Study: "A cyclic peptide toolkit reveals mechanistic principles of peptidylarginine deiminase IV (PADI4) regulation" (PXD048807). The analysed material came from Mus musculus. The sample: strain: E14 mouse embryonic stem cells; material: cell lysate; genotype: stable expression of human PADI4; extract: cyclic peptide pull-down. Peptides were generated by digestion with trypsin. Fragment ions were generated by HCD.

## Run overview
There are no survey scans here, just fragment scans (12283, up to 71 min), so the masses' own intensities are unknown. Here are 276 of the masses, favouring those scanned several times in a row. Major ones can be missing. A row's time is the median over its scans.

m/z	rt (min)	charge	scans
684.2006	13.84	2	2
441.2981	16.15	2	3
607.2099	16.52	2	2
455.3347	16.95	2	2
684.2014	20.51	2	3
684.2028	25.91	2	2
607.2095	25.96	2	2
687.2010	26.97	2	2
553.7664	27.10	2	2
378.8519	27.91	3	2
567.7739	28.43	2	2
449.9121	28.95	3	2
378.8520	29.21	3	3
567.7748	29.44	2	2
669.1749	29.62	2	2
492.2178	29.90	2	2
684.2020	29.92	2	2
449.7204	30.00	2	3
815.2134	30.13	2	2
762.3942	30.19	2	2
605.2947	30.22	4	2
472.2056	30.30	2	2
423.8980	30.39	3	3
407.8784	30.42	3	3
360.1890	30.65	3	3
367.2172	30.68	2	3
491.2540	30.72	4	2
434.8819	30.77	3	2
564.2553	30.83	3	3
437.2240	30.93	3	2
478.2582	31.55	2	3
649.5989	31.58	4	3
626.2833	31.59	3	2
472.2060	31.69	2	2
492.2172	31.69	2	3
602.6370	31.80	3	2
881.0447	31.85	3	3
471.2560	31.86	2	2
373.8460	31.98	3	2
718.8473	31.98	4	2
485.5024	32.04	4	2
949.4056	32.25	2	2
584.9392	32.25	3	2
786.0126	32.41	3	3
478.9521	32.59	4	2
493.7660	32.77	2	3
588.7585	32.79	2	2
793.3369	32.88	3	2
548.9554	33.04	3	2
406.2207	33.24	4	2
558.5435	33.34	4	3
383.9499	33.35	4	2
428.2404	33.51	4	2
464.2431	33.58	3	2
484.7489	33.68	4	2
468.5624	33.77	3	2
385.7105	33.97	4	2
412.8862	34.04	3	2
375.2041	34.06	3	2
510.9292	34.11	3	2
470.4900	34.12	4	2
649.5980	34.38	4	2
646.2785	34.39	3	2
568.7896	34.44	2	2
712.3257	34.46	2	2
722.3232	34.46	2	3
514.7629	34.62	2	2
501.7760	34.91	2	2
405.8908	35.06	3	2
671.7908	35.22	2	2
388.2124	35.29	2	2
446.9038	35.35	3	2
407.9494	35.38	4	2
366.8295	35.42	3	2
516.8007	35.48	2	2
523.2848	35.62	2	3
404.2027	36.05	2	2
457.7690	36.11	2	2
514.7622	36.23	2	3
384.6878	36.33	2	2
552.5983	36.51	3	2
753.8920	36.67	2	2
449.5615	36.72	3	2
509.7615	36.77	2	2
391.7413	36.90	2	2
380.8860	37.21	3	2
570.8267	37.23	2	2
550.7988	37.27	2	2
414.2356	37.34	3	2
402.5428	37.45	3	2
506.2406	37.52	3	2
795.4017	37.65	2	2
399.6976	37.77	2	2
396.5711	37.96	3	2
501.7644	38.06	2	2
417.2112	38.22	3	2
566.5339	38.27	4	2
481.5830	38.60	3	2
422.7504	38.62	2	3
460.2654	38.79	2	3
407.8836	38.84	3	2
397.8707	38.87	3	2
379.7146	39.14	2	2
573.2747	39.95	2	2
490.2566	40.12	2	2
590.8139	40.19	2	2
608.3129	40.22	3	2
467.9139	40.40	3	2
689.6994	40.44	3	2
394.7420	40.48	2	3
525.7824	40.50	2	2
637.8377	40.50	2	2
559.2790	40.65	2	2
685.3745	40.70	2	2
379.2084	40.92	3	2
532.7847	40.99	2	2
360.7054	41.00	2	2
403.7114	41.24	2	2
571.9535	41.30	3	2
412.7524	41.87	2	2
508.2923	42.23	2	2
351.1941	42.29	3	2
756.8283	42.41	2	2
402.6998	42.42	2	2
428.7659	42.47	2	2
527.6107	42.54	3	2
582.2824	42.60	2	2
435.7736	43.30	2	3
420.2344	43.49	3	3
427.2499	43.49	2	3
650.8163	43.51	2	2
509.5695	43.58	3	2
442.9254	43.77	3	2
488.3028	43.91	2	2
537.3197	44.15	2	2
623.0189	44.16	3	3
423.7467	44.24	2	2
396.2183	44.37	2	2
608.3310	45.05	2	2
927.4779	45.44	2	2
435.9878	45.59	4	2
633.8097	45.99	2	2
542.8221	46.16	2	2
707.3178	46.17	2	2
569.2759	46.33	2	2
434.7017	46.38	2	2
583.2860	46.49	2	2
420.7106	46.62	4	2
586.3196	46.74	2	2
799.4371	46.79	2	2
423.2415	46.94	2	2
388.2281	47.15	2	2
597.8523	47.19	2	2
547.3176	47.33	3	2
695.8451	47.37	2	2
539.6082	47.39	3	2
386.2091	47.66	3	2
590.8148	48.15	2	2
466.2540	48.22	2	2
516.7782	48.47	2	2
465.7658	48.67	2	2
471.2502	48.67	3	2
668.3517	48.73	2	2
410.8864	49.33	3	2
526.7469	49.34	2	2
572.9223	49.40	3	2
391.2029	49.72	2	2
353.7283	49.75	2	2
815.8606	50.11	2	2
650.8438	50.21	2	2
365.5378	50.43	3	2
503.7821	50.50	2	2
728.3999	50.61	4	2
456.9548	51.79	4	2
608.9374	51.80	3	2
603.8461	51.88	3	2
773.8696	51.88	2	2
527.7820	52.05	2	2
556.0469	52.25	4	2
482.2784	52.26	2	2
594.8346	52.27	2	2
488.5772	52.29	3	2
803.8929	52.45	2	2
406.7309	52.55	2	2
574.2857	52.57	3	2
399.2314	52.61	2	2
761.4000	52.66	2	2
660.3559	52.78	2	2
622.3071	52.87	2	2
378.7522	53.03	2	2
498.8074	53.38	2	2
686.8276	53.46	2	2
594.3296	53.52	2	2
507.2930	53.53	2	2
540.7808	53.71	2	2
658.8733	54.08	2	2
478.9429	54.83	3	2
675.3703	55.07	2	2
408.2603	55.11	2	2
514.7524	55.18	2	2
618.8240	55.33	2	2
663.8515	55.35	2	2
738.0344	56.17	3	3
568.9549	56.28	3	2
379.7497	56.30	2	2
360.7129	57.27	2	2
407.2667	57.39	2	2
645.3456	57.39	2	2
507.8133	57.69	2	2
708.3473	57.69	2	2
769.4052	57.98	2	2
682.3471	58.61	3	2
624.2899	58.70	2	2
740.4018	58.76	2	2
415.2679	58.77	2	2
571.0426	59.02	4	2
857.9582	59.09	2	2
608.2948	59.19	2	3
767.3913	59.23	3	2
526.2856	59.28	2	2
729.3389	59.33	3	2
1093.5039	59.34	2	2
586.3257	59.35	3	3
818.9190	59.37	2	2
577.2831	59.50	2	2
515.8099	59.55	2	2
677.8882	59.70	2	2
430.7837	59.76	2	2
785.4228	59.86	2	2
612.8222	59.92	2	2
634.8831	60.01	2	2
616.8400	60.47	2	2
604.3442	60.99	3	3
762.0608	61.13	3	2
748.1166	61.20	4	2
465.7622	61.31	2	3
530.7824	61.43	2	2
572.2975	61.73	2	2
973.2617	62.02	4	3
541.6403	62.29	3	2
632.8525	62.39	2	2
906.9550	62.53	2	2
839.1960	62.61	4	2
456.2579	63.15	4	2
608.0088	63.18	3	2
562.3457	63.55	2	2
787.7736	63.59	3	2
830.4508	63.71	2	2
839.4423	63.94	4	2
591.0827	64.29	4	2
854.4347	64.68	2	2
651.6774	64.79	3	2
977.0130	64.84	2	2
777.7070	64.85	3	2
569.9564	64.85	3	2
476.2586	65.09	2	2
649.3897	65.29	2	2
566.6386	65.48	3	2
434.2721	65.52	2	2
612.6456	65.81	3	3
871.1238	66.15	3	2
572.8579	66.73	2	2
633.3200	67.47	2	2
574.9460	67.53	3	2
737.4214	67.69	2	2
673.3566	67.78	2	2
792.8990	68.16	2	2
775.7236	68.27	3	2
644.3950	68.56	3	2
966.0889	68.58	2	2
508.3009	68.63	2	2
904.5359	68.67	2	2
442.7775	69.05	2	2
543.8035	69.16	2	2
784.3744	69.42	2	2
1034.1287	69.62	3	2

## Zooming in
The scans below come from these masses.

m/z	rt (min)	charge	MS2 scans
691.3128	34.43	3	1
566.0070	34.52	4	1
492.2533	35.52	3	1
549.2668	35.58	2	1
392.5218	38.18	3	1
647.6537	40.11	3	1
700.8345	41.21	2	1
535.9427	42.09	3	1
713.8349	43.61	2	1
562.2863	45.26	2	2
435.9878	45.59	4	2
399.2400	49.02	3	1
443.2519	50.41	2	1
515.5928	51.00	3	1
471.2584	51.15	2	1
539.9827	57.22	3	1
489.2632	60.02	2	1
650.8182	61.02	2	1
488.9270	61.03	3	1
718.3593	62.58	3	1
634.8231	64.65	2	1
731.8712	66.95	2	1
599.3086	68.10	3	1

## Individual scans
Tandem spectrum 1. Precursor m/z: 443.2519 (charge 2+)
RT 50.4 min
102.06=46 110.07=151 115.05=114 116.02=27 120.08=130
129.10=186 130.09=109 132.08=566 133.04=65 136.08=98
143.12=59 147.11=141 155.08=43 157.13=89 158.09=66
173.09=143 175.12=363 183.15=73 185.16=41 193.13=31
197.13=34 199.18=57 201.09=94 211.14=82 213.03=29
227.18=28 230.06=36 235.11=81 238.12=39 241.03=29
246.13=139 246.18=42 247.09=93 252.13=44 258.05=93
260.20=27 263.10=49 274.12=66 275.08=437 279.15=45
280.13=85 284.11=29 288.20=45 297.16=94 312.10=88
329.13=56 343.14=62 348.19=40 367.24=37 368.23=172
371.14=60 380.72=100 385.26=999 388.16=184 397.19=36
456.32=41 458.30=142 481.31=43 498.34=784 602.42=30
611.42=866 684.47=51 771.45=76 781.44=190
ID: NC[Carbamidomethyl]LLPLR
Match confidence: 0.99
Peak labels:
mz,ion
133.04,imm(C(cam))
158.09,y1-NH3+
175.12,y1+
183.15,internal LP-CO
199.18,internal LL-CO
211.14,internal LP
227.18,internal LL
246.13,internal C[Carbamidomethyl]L-CO
247.09,a2+
258.05,b2-NH3+
274.12,internal C[Carbamidomethyl]L
275.08,b2+
288.20,y2+
367.24,y3-H2O+
368.23,y3-NH3+
371.14,b3-NH3+
385.26,y3+
388.16,b3+
481.31,y4-NH3+
498.34,y4+
611.42,y5+
771.45,y6+

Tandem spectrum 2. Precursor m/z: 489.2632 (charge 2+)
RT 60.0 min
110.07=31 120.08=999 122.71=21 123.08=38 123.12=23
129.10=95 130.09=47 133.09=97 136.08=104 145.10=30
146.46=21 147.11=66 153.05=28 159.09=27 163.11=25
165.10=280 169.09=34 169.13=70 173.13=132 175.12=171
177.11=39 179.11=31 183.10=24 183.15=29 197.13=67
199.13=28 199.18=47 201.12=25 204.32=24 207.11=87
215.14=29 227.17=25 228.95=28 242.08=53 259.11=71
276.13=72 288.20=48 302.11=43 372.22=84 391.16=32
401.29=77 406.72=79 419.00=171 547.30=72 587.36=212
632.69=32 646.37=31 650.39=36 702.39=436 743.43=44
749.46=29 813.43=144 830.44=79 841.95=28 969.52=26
ID: FQDWLLR
Match confidence: 0.99
Peak labels:
mz,ion
120.08,imm(F)
159.09,imm(W)
175.12,y1+
199.18,internal LL-CO
227.17,internal LL
259.11,b2-NH3+
276.13,b2+
288.20,y2+
302.11,internal DW
391.16,b3+
401.29,y3+
406.72,y6-H2O++
587.36,y4+
702.39,y5+
813.43,y6-NH3+

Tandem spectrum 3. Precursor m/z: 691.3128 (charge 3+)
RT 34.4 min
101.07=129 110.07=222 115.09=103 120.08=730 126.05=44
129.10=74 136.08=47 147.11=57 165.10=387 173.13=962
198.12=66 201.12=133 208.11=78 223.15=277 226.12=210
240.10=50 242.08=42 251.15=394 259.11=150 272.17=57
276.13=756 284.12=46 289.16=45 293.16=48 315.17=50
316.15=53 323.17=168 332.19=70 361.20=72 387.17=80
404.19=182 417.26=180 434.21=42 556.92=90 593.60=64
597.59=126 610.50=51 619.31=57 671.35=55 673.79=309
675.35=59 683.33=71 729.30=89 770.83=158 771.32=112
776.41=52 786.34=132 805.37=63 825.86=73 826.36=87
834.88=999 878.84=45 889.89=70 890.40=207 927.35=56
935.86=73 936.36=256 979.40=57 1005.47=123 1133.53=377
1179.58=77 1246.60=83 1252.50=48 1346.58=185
ID: FQQPPQPEGEEDASDGGRK
Match confidence: 0.90
Peak labels:
mz,ion
101.07,imm(Q)
120.08,imm(F)
129.10,y1-H2O+
147.11,y1+
198.12,internal QP-CO
226.12,internal QP
259.11,b2-NH3+
276.13,b2+
284.12,internal PEG
323.17,internal QPP
387.17,b3-NH3+
404.19,b3+
417.26,y4+
556.92,y16+++
619.31,y6+
673.79,y13++
729.30,y14-NH3++
786.34,y15++
825.86,y16-H2O++
826.36,y16-NH3++
834.88,y16++
1346.58,y13+

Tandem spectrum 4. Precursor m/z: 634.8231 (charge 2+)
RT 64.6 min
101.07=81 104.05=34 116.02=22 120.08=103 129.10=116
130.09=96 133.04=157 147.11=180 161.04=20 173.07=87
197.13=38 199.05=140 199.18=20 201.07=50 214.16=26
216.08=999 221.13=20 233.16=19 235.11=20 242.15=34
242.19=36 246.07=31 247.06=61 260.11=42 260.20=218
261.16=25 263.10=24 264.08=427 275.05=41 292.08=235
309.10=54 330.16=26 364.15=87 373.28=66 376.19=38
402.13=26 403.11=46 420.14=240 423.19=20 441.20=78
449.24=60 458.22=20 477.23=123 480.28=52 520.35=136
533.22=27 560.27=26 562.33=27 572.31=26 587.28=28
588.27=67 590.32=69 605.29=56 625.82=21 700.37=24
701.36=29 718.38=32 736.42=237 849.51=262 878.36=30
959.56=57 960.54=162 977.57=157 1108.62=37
ID: C[Carbamidomethyl]MQLTDFILK
Match confidence: 0.99
Peak labels:
mz,ion
101.07,imm(Q)
104.05,imm(M)
120.08,imm(F)
129.10,y1-H2O+
130.09,y1-NH3+
133.04,a1+
147.11,y1+
214.16,internal QL-CO
233.16,internal FI-CO
235.11,internal DF-CO
242.15,internal QL
242.19,y2-H2O+
260.11,internal MQ
260.20,y2+
261.16,internal FI
263.10,internal DF
264.08,a2+
292.08,b2+
330.16,internal LTD
364.15,internal TDF
373.28,y3+
376.19,internal DFI
402.13,b3-H2O+
403.11,b3-NH3+
420.14,b3+
458.22,internal QLTD
477.23,internal LTDF
480.28,y8-H2O++
520.35,y4+
533.22,b4+
625.82,precursor-H2O++
736.42,y6+
849.51,y7+
878.36,b7-H2O+
959.56,y8-H2O+
960.54,y8-NH3+
977.57,y8+
1108.62,y9+

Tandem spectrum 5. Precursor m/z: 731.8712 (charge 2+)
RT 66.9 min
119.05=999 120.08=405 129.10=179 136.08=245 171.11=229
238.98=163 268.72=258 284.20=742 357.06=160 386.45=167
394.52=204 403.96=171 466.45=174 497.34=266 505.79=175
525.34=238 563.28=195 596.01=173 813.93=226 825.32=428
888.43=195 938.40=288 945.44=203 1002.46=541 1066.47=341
ID: LGLLGALMAEDGM[Oxidation]R
Match confidence: 0.50
Other possibilities: LGLLGALM[Oxidation]AEDGMR (prob. 0.40)
The peaks do not settle the modification site.
Peak labels, assuming the first:
mz,ion
171.11,b2+
284.20,b3+
525.34,b6+
825.32,y7+
938.40,y8+
945.44,y9-CH4SO+
1002.46,y10-CH4SO+
1066.47,y10+

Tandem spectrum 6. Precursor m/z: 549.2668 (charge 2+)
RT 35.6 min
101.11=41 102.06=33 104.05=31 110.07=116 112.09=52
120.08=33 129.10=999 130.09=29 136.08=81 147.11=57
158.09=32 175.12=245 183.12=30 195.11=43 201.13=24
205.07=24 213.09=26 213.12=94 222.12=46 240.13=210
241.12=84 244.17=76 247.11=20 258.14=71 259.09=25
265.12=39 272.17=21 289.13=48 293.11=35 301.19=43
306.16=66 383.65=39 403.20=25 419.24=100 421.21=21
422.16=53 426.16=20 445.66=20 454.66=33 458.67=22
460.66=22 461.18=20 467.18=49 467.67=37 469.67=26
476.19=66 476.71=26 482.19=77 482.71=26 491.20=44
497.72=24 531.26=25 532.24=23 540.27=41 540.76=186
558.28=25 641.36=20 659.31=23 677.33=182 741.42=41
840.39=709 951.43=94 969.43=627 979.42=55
ID: KEYEEIMR
Match confidence: 0.99
Peak labels:
mz,ion
101.11,a1+
102.06,imm(E)
104.05,imm(M)
112.09,imm(R-NH3)
136.08,imm(Y)
158.09,y1-NH3+
175.12,y1+
240.13,b2-H2O+
241.12,b2-NH3+
258.14,b2+
259.09,internal EE
265.12,internal EY-CO
289.13,y2-NH3+
293.11,internal EY
306.16,y2+
403.20,b3-H2O+
419.24,y3+
421.21,b3+
422.16,internal EYE
476.71,y7-NH3++
531.26,y4-NH3+
532.24,b4-H2O+
540.27,precursor-H2O++
540.76,precursor-NH3++
659.31,y5-H2O+
677.33,y5+
840.39,y6+
951.43,y7-H2O+
969.43,y7+

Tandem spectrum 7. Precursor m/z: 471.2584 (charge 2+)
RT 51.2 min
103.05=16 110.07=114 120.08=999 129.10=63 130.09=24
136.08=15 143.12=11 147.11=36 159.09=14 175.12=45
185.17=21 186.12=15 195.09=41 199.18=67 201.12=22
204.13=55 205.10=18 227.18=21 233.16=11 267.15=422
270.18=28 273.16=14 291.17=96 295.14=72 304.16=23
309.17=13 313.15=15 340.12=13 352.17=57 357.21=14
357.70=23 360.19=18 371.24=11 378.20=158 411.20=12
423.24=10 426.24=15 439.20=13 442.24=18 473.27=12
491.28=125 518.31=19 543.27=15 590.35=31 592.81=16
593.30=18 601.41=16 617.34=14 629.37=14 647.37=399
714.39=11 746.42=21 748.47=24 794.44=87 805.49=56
ID: FFGVISSGK
Match confidence: 0.99
Peak labels:
mz,ion
120.08,imm(F)
129.10,y1-H2O+
130.09,y1-NH3+
147.11,y1+
186.12,y2-H2O+
201.12,internal IS
204.13,y2+
205.10,internal FG
267.15,a2+
270.18,internal GVI
273.16,y3-H2O+
291.17,y3+
295.14,b2+
304.16,internal FGV
352.17,b3+
357.21,internal GVIS
360.19,y4-H2O+
378.20,y4+
473.27,y5-H2O+
491.28,y5+
590.35,y6+
629.37,y7-H2O+
647.37,y7+
794.44,y8+

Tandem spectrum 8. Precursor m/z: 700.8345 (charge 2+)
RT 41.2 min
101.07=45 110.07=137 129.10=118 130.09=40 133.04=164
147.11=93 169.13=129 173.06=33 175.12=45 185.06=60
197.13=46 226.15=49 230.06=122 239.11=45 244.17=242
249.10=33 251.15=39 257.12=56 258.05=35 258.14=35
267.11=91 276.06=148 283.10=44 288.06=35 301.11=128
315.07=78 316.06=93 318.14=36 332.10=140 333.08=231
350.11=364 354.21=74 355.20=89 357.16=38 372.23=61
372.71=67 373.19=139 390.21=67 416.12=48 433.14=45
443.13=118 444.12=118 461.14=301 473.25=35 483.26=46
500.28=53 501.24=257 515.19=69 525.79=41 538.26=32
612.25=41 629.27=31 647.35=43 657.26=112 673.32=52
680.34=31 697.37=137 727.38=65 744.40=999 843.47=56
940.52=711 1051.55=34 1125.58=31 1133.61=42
ID: C[Carbamidomethyl]N[Deamidated]GQPVPFQQPK
Match confidence: 0.99
Peak labels:
mz,ion
101.07,imm(Q)
129.10,y1-H2O+
130.09,y1-NH3+
133.04,a1+
147.11,y1+
169.13,internal PV-CO
173.06,internal N[Deamidated]G
197.13,internal PV
226.15,y2-H2O+
244.17,y2+
257.12,internal QQ
258.05,b2-H2O+
276.06,b2+
301.11,internal N[Deamidated]GQ
315.07,b3-H2O+
316.06,b3-NH3+
333.08,b3+
354.21,y3-H2O+
355.20,y3-NH3+
372.23,y3+
372.71,y6++
373.19,internal PFQ
443.13,b4-H2O+
444.12,b4-NH3+
461.14,b4+
483.26,y4-NH3+
500.28,y4+
501.24,internal PFQQ
629.27,a6+
647.35,y5+
657.26,b6+
697.37,internal PVPFQQ
727.38,y6-NH3+
744.40,y6+
843.47,y7+
940.52,y8+
1051.55,y9-NH3+

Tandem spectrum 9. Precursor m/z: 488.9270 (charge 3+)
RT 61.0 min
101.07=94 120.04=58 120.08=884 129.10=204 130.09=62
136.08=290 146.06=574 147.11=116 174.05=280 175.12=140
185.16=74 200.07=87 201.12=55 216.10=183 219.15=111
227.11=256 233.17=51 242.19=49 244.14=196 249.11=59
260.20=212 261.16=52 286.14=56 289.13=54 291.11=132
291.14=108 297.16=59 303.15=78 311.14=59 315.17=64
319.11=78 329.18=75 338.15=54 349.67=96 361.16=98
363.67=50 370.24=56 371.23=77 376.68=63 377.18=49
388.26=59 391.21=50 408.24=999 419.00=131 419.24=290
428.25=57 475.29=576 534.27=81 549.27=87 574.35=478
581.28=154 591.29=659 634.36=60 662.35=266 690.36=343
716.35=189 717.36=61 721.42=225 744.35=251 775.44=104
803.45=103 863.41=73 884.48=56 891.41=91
ID: SRFW[Trp->Kynurenin]YFVSQLK
Match confidence: 0.90
Peak labels:
mz,ion
101.07,imm(Q)
120.08,imm(F)
129.10,y1-H2O+
130.09,y1-NH3+
136.08,imm(Y)
147.11,y1+
227.11,b2-NH3+
242.19,y2-H2O+
244.14,b2+
260.20,y2+
291.14,b4++
297.16,internal VSQ-H2O
315.17,internal VSQ
329.18,internal SQL
363.67,b5-H2O++
370.24,y3-H2O+
371.23,y3-NH3+
388.26,y3+
391.21,b3+
428.25,internal VSQL
475.29,y4+
574.35,y5+
581.28,b4+
716.35,a5+
721.42,y6+
744.35,b5+
884.48,y7+
891.41,b6+

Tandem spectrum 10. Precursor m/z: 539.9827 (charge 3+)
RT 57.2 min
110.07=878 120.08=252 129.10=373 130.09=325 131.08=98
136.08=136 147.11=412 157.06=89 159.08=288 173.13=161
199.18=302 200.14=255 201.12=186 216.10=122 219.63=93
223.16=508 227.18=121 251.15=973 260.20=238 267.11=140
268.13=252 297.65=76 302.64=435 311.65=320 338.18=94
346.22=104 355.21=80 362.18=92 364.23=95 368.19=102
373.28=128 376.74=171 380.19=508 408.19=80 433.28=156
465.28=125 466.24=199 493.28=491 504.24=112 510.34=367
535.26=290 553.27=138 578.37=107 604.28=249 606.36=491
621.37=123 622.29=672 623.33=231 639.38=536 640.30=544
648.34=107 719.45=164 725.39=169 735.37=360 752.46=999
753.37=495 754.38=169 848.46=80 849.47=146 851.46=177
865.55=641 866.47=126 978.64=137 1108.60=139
ID: HLSQSSLLLEHLLK
Match confidence: 0.99
Peak labels:
mz,ion
110.07,imm(H)
129.10,y1-H2O+
130.09,y1-NH3+
147.11,y1+
173.13,internal LS-CO
199.18,internal LL-CO
201.12,internal LS
216.10,internal SQ
223.16,a2+
227.18,internal LL
251.15,b2+
260.20,y2+
267.11,internal EH
268.13,b5-H2O++
311.65,b6-H2O++
338.18,b3+
362.18,internal LEH-H2O
364.23,internal HLL
368.19,b7-H2O++
373.28,y3+
376.74,y6++
380.19,internal LEH
433.28,y7++
466.24,b4+
493.28,internal LLEH
510.34,y4+
535.26,b5-H2O+
553.27,b5+
621.37,y5-H2O+
622.29,b6-H2O+
623.33,b11++
639.38,y5+
640.30,b6+
735.37,b7-H2O+
752.46,y6+
848.46,b8-H2O+
865.55,y7+
866.47,b8+
978.64,y8+
1108.60,b10+

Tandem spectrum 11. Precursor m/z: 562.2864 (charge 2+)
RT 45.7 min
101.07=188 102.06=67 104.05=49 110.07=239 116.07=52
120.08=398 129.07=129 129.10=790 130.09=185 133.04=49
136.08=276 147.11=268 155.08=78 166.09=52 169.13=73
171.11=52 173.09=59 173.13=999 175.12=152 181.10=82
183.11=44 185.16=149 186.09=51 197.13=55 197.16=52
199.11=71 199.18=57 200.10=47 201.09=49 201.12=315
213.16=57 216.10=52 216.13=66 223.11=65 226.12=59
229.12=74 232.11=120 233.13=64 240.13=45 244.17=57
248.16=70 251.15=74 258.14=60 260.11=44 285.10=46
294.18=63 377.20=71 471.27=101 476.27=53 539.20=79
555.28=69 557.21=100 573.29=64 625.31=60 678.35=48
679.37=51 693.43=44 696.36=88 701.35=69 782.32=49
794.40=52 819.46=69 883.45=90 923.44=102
ID: TVEDSKLQGF
Match confidence: 0.98
Peak labels:
mz,ion
101.07,imm(Q)
102.06,imm(E)
120.08,imm(F)
166.09,y1+
173.13,a2+
183.11,b2-H2O+
201.12,b2+
223.11,y2+
679.37,y6+
794.40,y7+
883.45,b8-H2O+
923.44,y8+

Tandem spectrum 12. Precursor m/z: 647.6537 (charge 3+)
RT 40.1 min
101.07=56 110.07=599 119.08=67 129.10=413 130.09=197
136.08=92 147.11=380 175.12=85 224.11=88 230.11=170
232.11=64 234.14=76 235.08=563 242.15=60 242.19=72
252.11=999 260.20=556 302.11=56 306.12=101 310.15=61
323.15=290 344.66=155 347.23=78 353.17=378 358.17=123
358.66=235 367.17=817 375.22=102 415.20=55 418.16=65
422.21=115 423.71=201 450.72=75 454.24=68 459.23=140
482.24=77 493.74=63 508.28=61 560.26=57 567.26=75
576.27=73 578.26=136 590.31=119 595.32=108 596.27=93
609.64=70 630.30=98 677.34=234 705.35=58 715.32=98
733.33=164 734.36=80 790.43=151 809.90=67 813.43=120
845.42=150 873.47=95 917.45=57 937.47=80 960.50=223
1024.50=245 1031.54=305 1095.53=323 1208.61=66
ID: NHAVSSHIASM[Oxidation]LSSQDLK
Match confidence: 0.99
Peak labels:
mz,ion
101.07,imm(Q)
110.07,imm(H)
129.10,y1-H2O+
130.09,y1-NH3+
147.11,y1+
224.11,a2+
235.08,b2-NH3+
242.19,y2-H2O+
252.11,b2+
260.20,y2+
306.12,b3-NH3+
323.15,b3+
358.17,b7-H2O++
358.66,b7-NH3++
367.17,b7++
375.22,y3+
415.20,b8-NH3++
418.16,internal SSQD
422.21,b4+
423.71,b8++
450.72,b9-NH3++
459.23,b9++
493.74,b10-H2O++
567.26,b11-H2O++
576.27,b11++
578.26,b6-H2O+
590.31,y5+
609.64,y17+++
677.34,y6+
715.32,b7-H2O+
733.33,b7+
790.43,y7+
809.90,y15++
813.43,y16-CH4SO++
845.42,y16++
873.47,y8-CH4SO+
917.45,b9+
937.47,y8+
960.50,y9-CH4SO+
1024.50,y9+
1031.54,y10-CH4SO+
1095.53,y10+
1208.61,y11+

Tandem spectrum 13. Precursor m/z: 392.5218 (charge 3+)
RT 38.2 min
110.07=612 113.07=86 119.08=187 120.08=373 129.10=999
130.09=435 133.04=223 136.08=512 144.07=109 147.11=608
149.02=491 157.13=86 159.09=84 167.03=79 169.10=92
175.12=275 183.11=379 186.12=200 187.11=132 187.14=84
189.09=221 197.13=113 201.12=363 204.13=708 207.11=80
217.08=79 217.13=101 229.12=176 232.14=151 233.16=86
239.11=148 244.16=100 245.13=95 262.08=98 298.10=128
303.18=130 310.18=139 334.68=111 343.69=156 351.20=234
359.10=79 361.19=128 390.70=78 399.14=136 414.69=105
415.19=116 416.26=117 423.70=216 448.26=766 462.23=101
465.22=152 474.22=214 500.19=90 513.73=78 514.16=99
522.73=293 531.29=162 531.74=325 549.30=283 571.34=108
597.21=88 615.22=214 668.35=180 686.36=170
ID: LDTC[Carbamidomethyl]HTPFGK
Match confidence: 0.99
Peak labels:
mz,ion
110.07,imm(H)
120.08,imm(F)
129.10,y1-H2O+
130.09,y1-NH3+
133.04,imm(C(cam))
147.11,y1+
186.12,y2-H2O+
187.11,y2-NH3+
189.09,internal DT-CO
201.12,a2+
204.13,y2+
217.08,internal DT
217.13,internal PF-CO
229.12,b2+
239.11,internal HT
245.13,internal PF
262.08,internal TC[Carbamidomethyl]
298.10,internal C[Carbamidomethyl]H
334.68,y6-H2O++
343.69,y6++
351.20,y3+
399.14,internal TC[Carbamidomethyl]H
414.69,y7-H2O++
423.70,y7++
448.26,y4+
465.22,y8-H2O++
474.22,y8++
522.73,y9-H2O++
531.29,y5-H2O+
531.74,y9++
549.30,y5+
668.35,y6-H2O+
686.36,y6+

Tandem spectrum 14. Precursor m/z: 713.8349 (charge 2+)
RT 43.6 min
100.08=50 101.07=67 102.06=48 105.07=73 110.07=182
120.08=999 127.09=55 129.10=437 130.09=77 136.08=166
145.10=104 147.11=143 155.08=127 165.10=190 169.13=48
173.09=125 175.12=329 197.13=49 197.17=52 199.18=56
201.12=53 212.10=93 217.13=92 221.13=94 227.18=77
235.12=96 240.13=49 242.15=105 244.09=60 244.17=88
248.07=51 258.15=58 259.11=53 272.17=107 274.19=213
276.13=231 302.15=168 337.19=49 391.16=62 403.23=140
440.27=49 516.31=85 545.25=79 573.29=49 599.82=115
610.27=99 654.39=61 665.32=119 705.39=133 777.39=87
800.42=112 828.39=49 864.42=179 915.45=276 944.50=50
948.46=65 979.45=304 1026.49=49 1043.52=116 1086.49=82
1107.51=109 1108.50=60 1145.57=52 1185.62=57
ID: ATFQDSNM[Oxidation]LEVR
Match confidence: 0.99
Peak labels:
mz,ion
101.07,imm(Q)
102.06,imm(E)
120.08,imm(F)
145.10,a2+
155.08,b2-H2O+
173.09,b2+
175.12,y1+
274.19,y2+
302.15,b3-H2O+
391.16,internal FQD
403.23,y3+
516.31,y4+
545.25,y9-H2O++
777.39,y6+
800.42,y7-CH4SO+
864.42,y7+
915.45,y8-CH4SO+
979.45,y8+
1107.51,y9+

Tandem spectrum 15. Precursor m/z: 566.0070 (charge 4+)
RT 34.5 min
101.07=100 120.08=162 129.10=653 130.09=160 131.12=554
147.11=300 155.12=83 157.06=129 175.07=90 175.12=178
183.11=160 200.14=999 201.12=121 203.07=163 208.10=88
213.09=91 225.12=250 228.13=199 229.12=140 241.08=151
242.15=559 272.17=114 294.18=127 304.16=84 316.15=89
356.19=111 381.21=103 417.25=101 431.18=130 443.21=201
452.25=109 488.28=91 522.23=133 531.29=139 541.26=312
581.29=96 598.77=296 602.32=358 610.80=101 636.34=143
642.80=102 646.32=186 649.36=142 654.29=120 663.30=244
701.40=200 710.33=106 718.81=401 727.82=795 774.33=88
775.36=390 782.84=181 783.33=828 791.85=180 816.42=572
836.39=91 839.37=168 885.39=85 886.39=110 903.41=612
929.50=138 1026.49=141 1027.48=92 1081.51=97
ID: AKIDM[Oxidation]SSNNGC[Carbamidomethyl]M[Oxidation]RDPTLYR
Match confidence: 0.60
Peak labels:
mz,ion
175.12,y1+
183.11,b2-NH3+
200.14,b2+
642.80,y10++
649.36,y5+
791.85,y13-NH3++
Probable co-eluting peptide: LQEEDGGKEEEASFK (3+, m/z 565.93): y1+ 147.11, b2+ 242.15, y2+ 294.18, y3+ 381.21, y5+ 581.29, y6+ 710.33, y7+ 839.37

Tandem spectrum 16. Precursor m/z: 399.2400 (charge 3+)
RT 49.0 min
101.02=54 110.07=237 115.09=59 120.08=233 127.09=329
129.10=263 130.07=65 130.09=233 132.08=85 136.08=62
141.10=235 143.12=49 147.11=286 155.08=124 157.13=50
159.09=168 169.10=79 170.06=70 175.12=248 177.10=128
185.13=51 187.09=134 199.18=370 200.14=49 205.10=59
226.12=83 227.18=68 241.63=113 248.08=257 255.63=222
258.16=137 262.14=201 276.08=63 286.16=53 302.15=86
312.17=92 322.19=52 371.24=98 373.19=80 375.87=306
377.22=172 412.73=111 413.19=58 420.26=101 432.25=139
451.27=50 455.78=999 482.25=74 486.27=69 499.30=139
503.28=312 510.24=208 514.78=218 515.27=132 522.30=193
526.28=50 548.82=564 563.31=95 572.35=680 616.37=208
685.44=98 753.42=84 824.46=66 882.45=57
ID: VWAALRPNLR
Match confidence: 0.99
Peak labels:
mz,ion
159.09,imm(W)
175.12,y1+
258.16,a2+
286.16,b2+
420.26,y7++
455.78,y8++
499.30,y4+
548.82,y9++
Probable co-eluting peptide: APGFAHLAGLDK (3+, m/z 399.55): y1+ 147.11, b2+ 169.10, b3+ 226.12, y2+ 262.14, b4+ 373.19, y4+ 432.25, y5+ 503.28, y6+ 616.37, y7+ 753.42, y8+ 824.46

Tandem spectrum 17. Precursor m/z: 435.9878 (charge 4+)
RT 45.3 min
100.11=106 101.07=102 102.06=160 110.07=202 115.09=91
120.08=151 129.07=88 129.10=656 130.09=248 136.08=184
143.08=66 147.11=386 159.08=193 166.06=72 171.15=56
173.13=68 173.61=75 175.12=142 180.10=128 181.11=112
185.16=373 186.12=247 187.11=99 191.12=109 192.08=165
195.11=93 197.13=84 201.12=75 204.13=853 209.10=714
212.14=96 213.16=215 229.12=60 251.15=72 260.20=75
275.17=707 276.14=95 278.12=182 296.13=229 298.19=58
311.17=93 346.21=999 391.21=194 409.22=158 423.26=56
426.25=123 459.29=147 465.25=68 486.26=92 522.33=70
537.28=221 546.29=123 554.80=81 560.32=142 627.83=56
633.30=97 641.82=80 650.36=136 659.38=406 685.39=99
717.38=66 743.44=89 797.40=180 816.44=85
ID: AHSIQIM[Oxidation]KVEEIAAGK
Match confidence: 0.99
Peak labels:
mz,ion
101.07,imm(Q)
102.06,imm(E)
110.07,imm(H)
115.09,internal AA-CO
129.07,internal AG
129.10,y1-H2O+
130.09,y1-NH3+
143.08,internal AA
147.11,y1+
173.13,internal SI-CO
173.61,y4++
181.11,a2+
186.12,y2-H2O+
187.11,y2-NH3+
201.12,internal SI
204.13,y2+
209.10,b2+
229.12,internal VE
275.17,y3+
276.14,internal M[Oxidation]K
278.12,b3-H2O+
296.13,b3+
346.21,y4+
391.21,b4-H2O+
409.22,b4+
459.29,y5+
486.26,internal KVEE
537.28,b5+
546.29,y10++
641.82,b11++
650.36,b6+
717.38,y7+
797.40,b7+
816.44,y8+

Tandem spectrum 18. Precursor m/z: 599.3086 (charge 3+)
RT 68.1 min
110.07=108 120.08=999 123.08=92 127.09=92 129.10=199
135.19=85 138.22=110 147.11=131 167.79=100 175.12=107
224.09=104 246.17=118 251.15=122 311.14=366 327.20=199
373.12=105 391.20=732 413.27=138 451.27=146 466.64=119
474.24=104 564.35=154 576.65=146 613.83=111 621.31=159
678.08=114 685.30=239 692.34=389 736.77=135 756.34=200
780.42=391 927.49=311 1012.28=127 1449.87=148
ID: IHSLITDFLAFM[Oxidation]PM[Oxidation]K
Match confidence: 0.99
Peak labels:
mz,ion
110.07,imm(H)
120.08,imm(F)
129.10,y1-H2O+
147.11,y1+
251.15,b2+
327.20,y3-CH4SO+
391.20,y3+
451.27,b4+
474.24,y4-CH4SO+
564.35,b5+
621.31,y5-CH4SO+
685.30,y5+
692.34,y6-CH4SO+
756.34,y6+
780.42,b7+
927.49,b8+

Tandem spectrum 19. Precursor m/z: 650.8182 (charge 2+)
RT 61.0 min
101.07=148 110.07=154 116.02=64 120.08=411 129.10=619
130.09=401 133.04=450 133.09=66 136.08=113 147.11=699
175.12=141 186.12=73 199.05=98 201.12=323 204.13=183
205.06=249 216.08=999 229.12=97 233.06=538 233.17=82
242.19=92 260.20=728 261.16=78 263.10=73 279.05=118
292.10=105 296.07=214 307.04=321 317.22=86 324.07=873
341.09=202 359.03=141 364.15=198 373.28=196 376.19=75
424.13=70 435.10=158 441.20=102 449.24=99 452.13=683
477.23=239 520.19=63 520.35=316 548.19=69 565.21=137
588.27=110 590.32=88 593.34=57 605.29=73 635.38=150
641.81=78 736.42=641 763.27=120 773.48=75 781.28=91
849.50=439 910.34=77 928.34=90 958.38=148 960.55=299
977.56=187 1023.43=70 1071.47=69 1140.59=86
Relative to scan 4, this peptide measures about 31.99 Da heavier. Shared peaks include that scan's y1+, y2+, y3+, y4+, y6+, y7+ and y8+. Shifted by that mass: scan 4's b2+ to 324.07, b3+ to 452.13, b4+ to 565.21, y9+ to 1140.59.
ID: C[Carbamidomethyl]M[Dioxidation]QLTDFILK
Match confidence: 0.90
Peak labels:
mz,ion
101.07,imm(Q)
120.08,imm(F)
129.10,y1-H2O+
130.09,y1-NH3+
133.04,a1+
147.11,y1+
233.17,internal FI-CO
242.19,y2-H2O+
260.20,y2+
261.16,internal FI
263.10,internal DF
292.10,internal M[Dioxidation]Q
296.07,a2+
324.07,b2+
364.15,internal TDF
373.28,y3+
376.19,internal DFI
424.13,a3+
435.10,b3-NH3+
452.13,b3+
477.23,internal LTDF
520.35,y4+
548.19,b4-NH3+
565.21,b4+
635.38,y5+
641.81,precursor-H2O++
736.42,y6+
763.27,b6-H2O+
781.28,b6+
849.50,y7+
910.34,b7-H2O+
960.55,y8-NH3+
977.56,y8+
1023.43,b8-H2O+
1140.59,y9+

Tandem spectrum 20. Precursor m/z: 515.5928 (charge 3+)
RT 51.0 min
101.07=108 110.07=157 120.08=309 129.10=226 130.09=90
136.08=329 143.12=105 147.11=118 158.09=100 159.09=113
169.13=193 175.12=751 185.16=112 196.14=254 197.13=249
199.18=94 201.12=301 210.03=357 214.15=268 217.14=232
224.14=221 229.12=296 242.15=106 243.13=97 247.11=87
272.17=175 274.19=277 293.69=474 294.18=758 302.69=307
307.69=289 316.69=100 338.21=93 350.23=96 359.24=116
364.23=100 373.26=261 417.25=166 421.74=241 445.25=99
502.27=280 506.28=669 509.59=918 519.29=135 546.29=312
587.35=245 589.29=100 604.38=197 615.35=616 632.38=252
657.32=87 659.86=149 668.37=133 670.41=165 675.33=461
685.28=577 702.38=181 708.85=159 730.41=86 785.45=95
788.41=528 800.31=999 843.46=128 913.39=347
ID: no peptide assigned

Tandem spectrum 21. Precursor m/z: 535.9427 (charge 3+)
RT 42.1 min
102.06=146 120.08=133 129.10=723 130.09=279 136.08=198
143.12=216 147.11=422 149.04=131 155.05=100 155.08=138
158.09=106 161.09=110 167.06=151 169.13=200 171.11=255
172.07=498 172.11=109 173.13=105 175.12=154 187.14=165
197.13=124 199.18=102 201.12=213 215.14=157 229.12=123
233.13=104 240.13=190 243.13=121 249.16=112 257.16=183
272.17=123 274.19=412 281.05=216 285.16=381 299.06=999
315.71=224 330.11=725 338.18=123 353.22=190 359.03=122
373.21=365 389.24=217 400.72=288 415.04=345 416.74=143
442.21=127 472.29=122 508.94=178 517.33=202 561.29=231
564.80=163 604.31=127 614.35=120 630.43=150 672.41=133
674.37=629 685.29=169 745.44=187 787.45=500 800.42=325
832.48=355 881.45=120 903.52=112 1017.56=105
ID: QAM[Oxidation]LENASDIKLEK
Match confidence: 0.99
Peak labels:
mz,ion
102.06,imm(E)
129.10,y1-H2O+
130.09,y1-NH3+
147.11,y1+
172.11,a2+
315.71,y5++
330.11,b3-NH3+
389.24,y3+
416.74,y7++
442.21,b4-H2O+
517.33,y4+
564.80,y10-H2O++
685.29,b6-H2O+
745.44,y6+
832.48,y7+
903.52,y8+
1017.56,y9+

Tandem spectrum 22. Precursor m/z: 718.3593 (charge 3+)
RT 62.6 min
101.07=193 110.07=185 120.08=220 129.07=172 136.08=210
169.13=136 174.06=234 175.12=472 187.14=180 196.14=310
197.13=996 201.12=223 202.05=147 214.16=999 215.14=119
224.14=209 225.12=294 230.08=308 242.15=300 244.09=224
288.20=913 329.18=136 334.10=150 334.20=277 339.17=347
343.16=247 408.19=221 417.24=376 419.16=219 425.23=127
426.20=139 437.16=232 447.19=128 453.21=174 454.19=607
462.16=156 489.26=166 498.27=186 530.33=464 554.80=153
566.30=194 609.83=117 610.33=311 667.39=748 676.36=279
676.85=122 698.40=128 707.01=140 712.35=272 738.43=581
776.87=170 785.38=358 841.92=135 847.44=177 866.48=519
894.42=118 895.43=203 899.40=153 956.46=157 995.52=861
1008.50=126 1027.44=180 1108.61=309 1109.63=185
ID: QLNDLW[Dioxidation]DQIEQAHLELR
Match confidence: 0.90
Peak labels:
mz,ion
101.07,a1+
110.07,imm(H)
175.12,y1+
214.16,a2+
224.14,b2-H2O+
225.12,b2-NH3+
230.08,internal ND
242.15,b2+
244.09,internal DQ
288.20,y2+
334.10,internal W[Dioxidation]D
334.20,y5++
339.17,b3-NH3+
343.16,internal LND
417.24,y3+
425.23,y7-NH3++
447.19,internal DLW[Dioxidation]
453.21,b4-H2O+
454.19,b4-NH3+
462.16,internal W[Dioxidation]DQ
489.26,y8-H2O++
498.27,y8++
530.33,y4+
554.80,y9++
566.30,b5-H2O+
609.83,y10-H2O++
610.33,y10-NH3++
667.39,y5+
676.36,y11++
712.35,precursor-H2O+++
738.43,y6+
776.87,y12-NH3++
785.38,y12++
841.92,y13++
866.48,y7+
956.46,y15++
995.52,y8+
1027.44,b8-H2O+
1108.61,y9+

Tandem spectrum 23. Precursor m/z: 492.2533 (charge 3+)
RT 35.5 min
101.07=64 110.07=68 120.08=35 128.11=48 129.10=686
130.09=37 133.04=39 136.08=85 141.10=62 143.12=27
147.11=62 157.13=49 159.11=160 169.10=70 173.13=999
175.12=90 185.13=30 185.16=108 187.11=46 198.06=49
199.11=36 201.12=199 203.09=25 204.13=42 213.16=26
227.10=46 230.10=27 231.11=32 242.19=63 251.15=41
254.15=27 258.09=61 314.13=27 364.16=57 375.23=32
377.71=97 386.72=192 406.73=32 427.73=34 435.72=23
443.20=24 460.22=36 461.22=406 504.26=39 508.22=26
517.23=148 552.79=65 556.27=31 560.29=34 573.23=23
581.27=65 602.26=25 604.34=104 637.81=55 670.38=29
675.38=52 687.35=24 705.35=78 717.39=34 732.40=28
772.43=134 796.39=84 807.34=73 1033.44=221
ID: TVIKPESC[Carbamidomethyl]VPC[Carbamidomethyl]GK
Match confidence: 0.99
Peak labels:
mz,ion
129.10,y1-H2O+
130.09,y1-NH3+
133.04,imm(C(cam))
147.11,y1+
173.13,a2+
185.16,internal VI-CO
187.11,y2-NH3+
199.11,internal PE-CO
201.12,b2+
204.13,y2+
213.16,internal VI
227.10,internal PE
230.10,internal PC[Carbamidomethyl]-CO
231.11,y4++
242.19,internal IK
258.09,internal PC[Carbamidomethyl]
314.13,internal PES
364.16,y3+
443.20,y4-H2O+
461.22,y4+
508.22,y9-H2O++
517.23,y9++
560.29,y5+
573.23,internal PESC[Carbamidomethyl]V
581.27,y10++
637.81,y11++
687.35,y12++
807.34,y7+
1033.44,y9+

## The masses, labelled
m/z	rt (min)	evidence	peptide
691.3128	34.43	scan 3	FQQPPQPEGEEDASDGGRK
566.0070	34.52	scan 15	AKIDM[Oxidation]SSNNGC[Carbamidomethyl]M[Oxidation]RDPTLYR (uncertain)
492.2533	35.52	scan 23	TVIKPESC[Carbamidomethyl]VPC[Carbamidomethyl]GK
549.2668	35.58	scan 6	KEYEEIMR
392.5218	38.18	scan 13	LDTC[Carbamidomethyl]HTPFGK
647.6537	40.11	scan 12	NHAVSSHIASM[Oxidation]LSSQDLK
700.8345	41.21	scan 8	C[Carbamidomethyl]N[Deamidated]GQPVPFQQPK
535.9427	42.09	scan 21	QAM[Oxidation]LENASDIKLEK
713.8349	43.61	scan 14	ATFQDSNM[Oxidation]LEVR
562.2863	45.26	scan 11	TVEDSKLQGF
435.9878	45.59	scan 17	AHSIQIM[Oxidation]KVEEIAAGK
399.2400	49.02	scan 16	VWAALRPNLR
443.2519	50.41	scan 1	NC[Carbamidomethyl]LLPLR
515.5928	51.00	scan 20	unassigned
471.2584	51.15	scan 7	FFGVISSGK
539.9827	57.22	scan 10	HLSQSSLLLEHLLK
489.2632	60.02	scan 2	FQDWLLR
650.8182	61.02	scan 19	C[Carbamidomethyl]M[Dioxidation]QLTDFILK
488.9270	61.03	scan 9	SRFW[Trp->Kynurenin]YFVSQLK
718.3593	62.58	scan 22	QLNDLW[Dioxidation]DQIEQAHLELR
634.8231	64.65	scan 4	C[Carbamidomethyl]MQLTDFILK
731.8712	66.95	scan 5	LGLLGALMAEDGM[Oxidation]R (site uncertain)
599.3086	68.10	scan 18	IHSLITDFLAFM[Oxidation]PM[Oxidation]K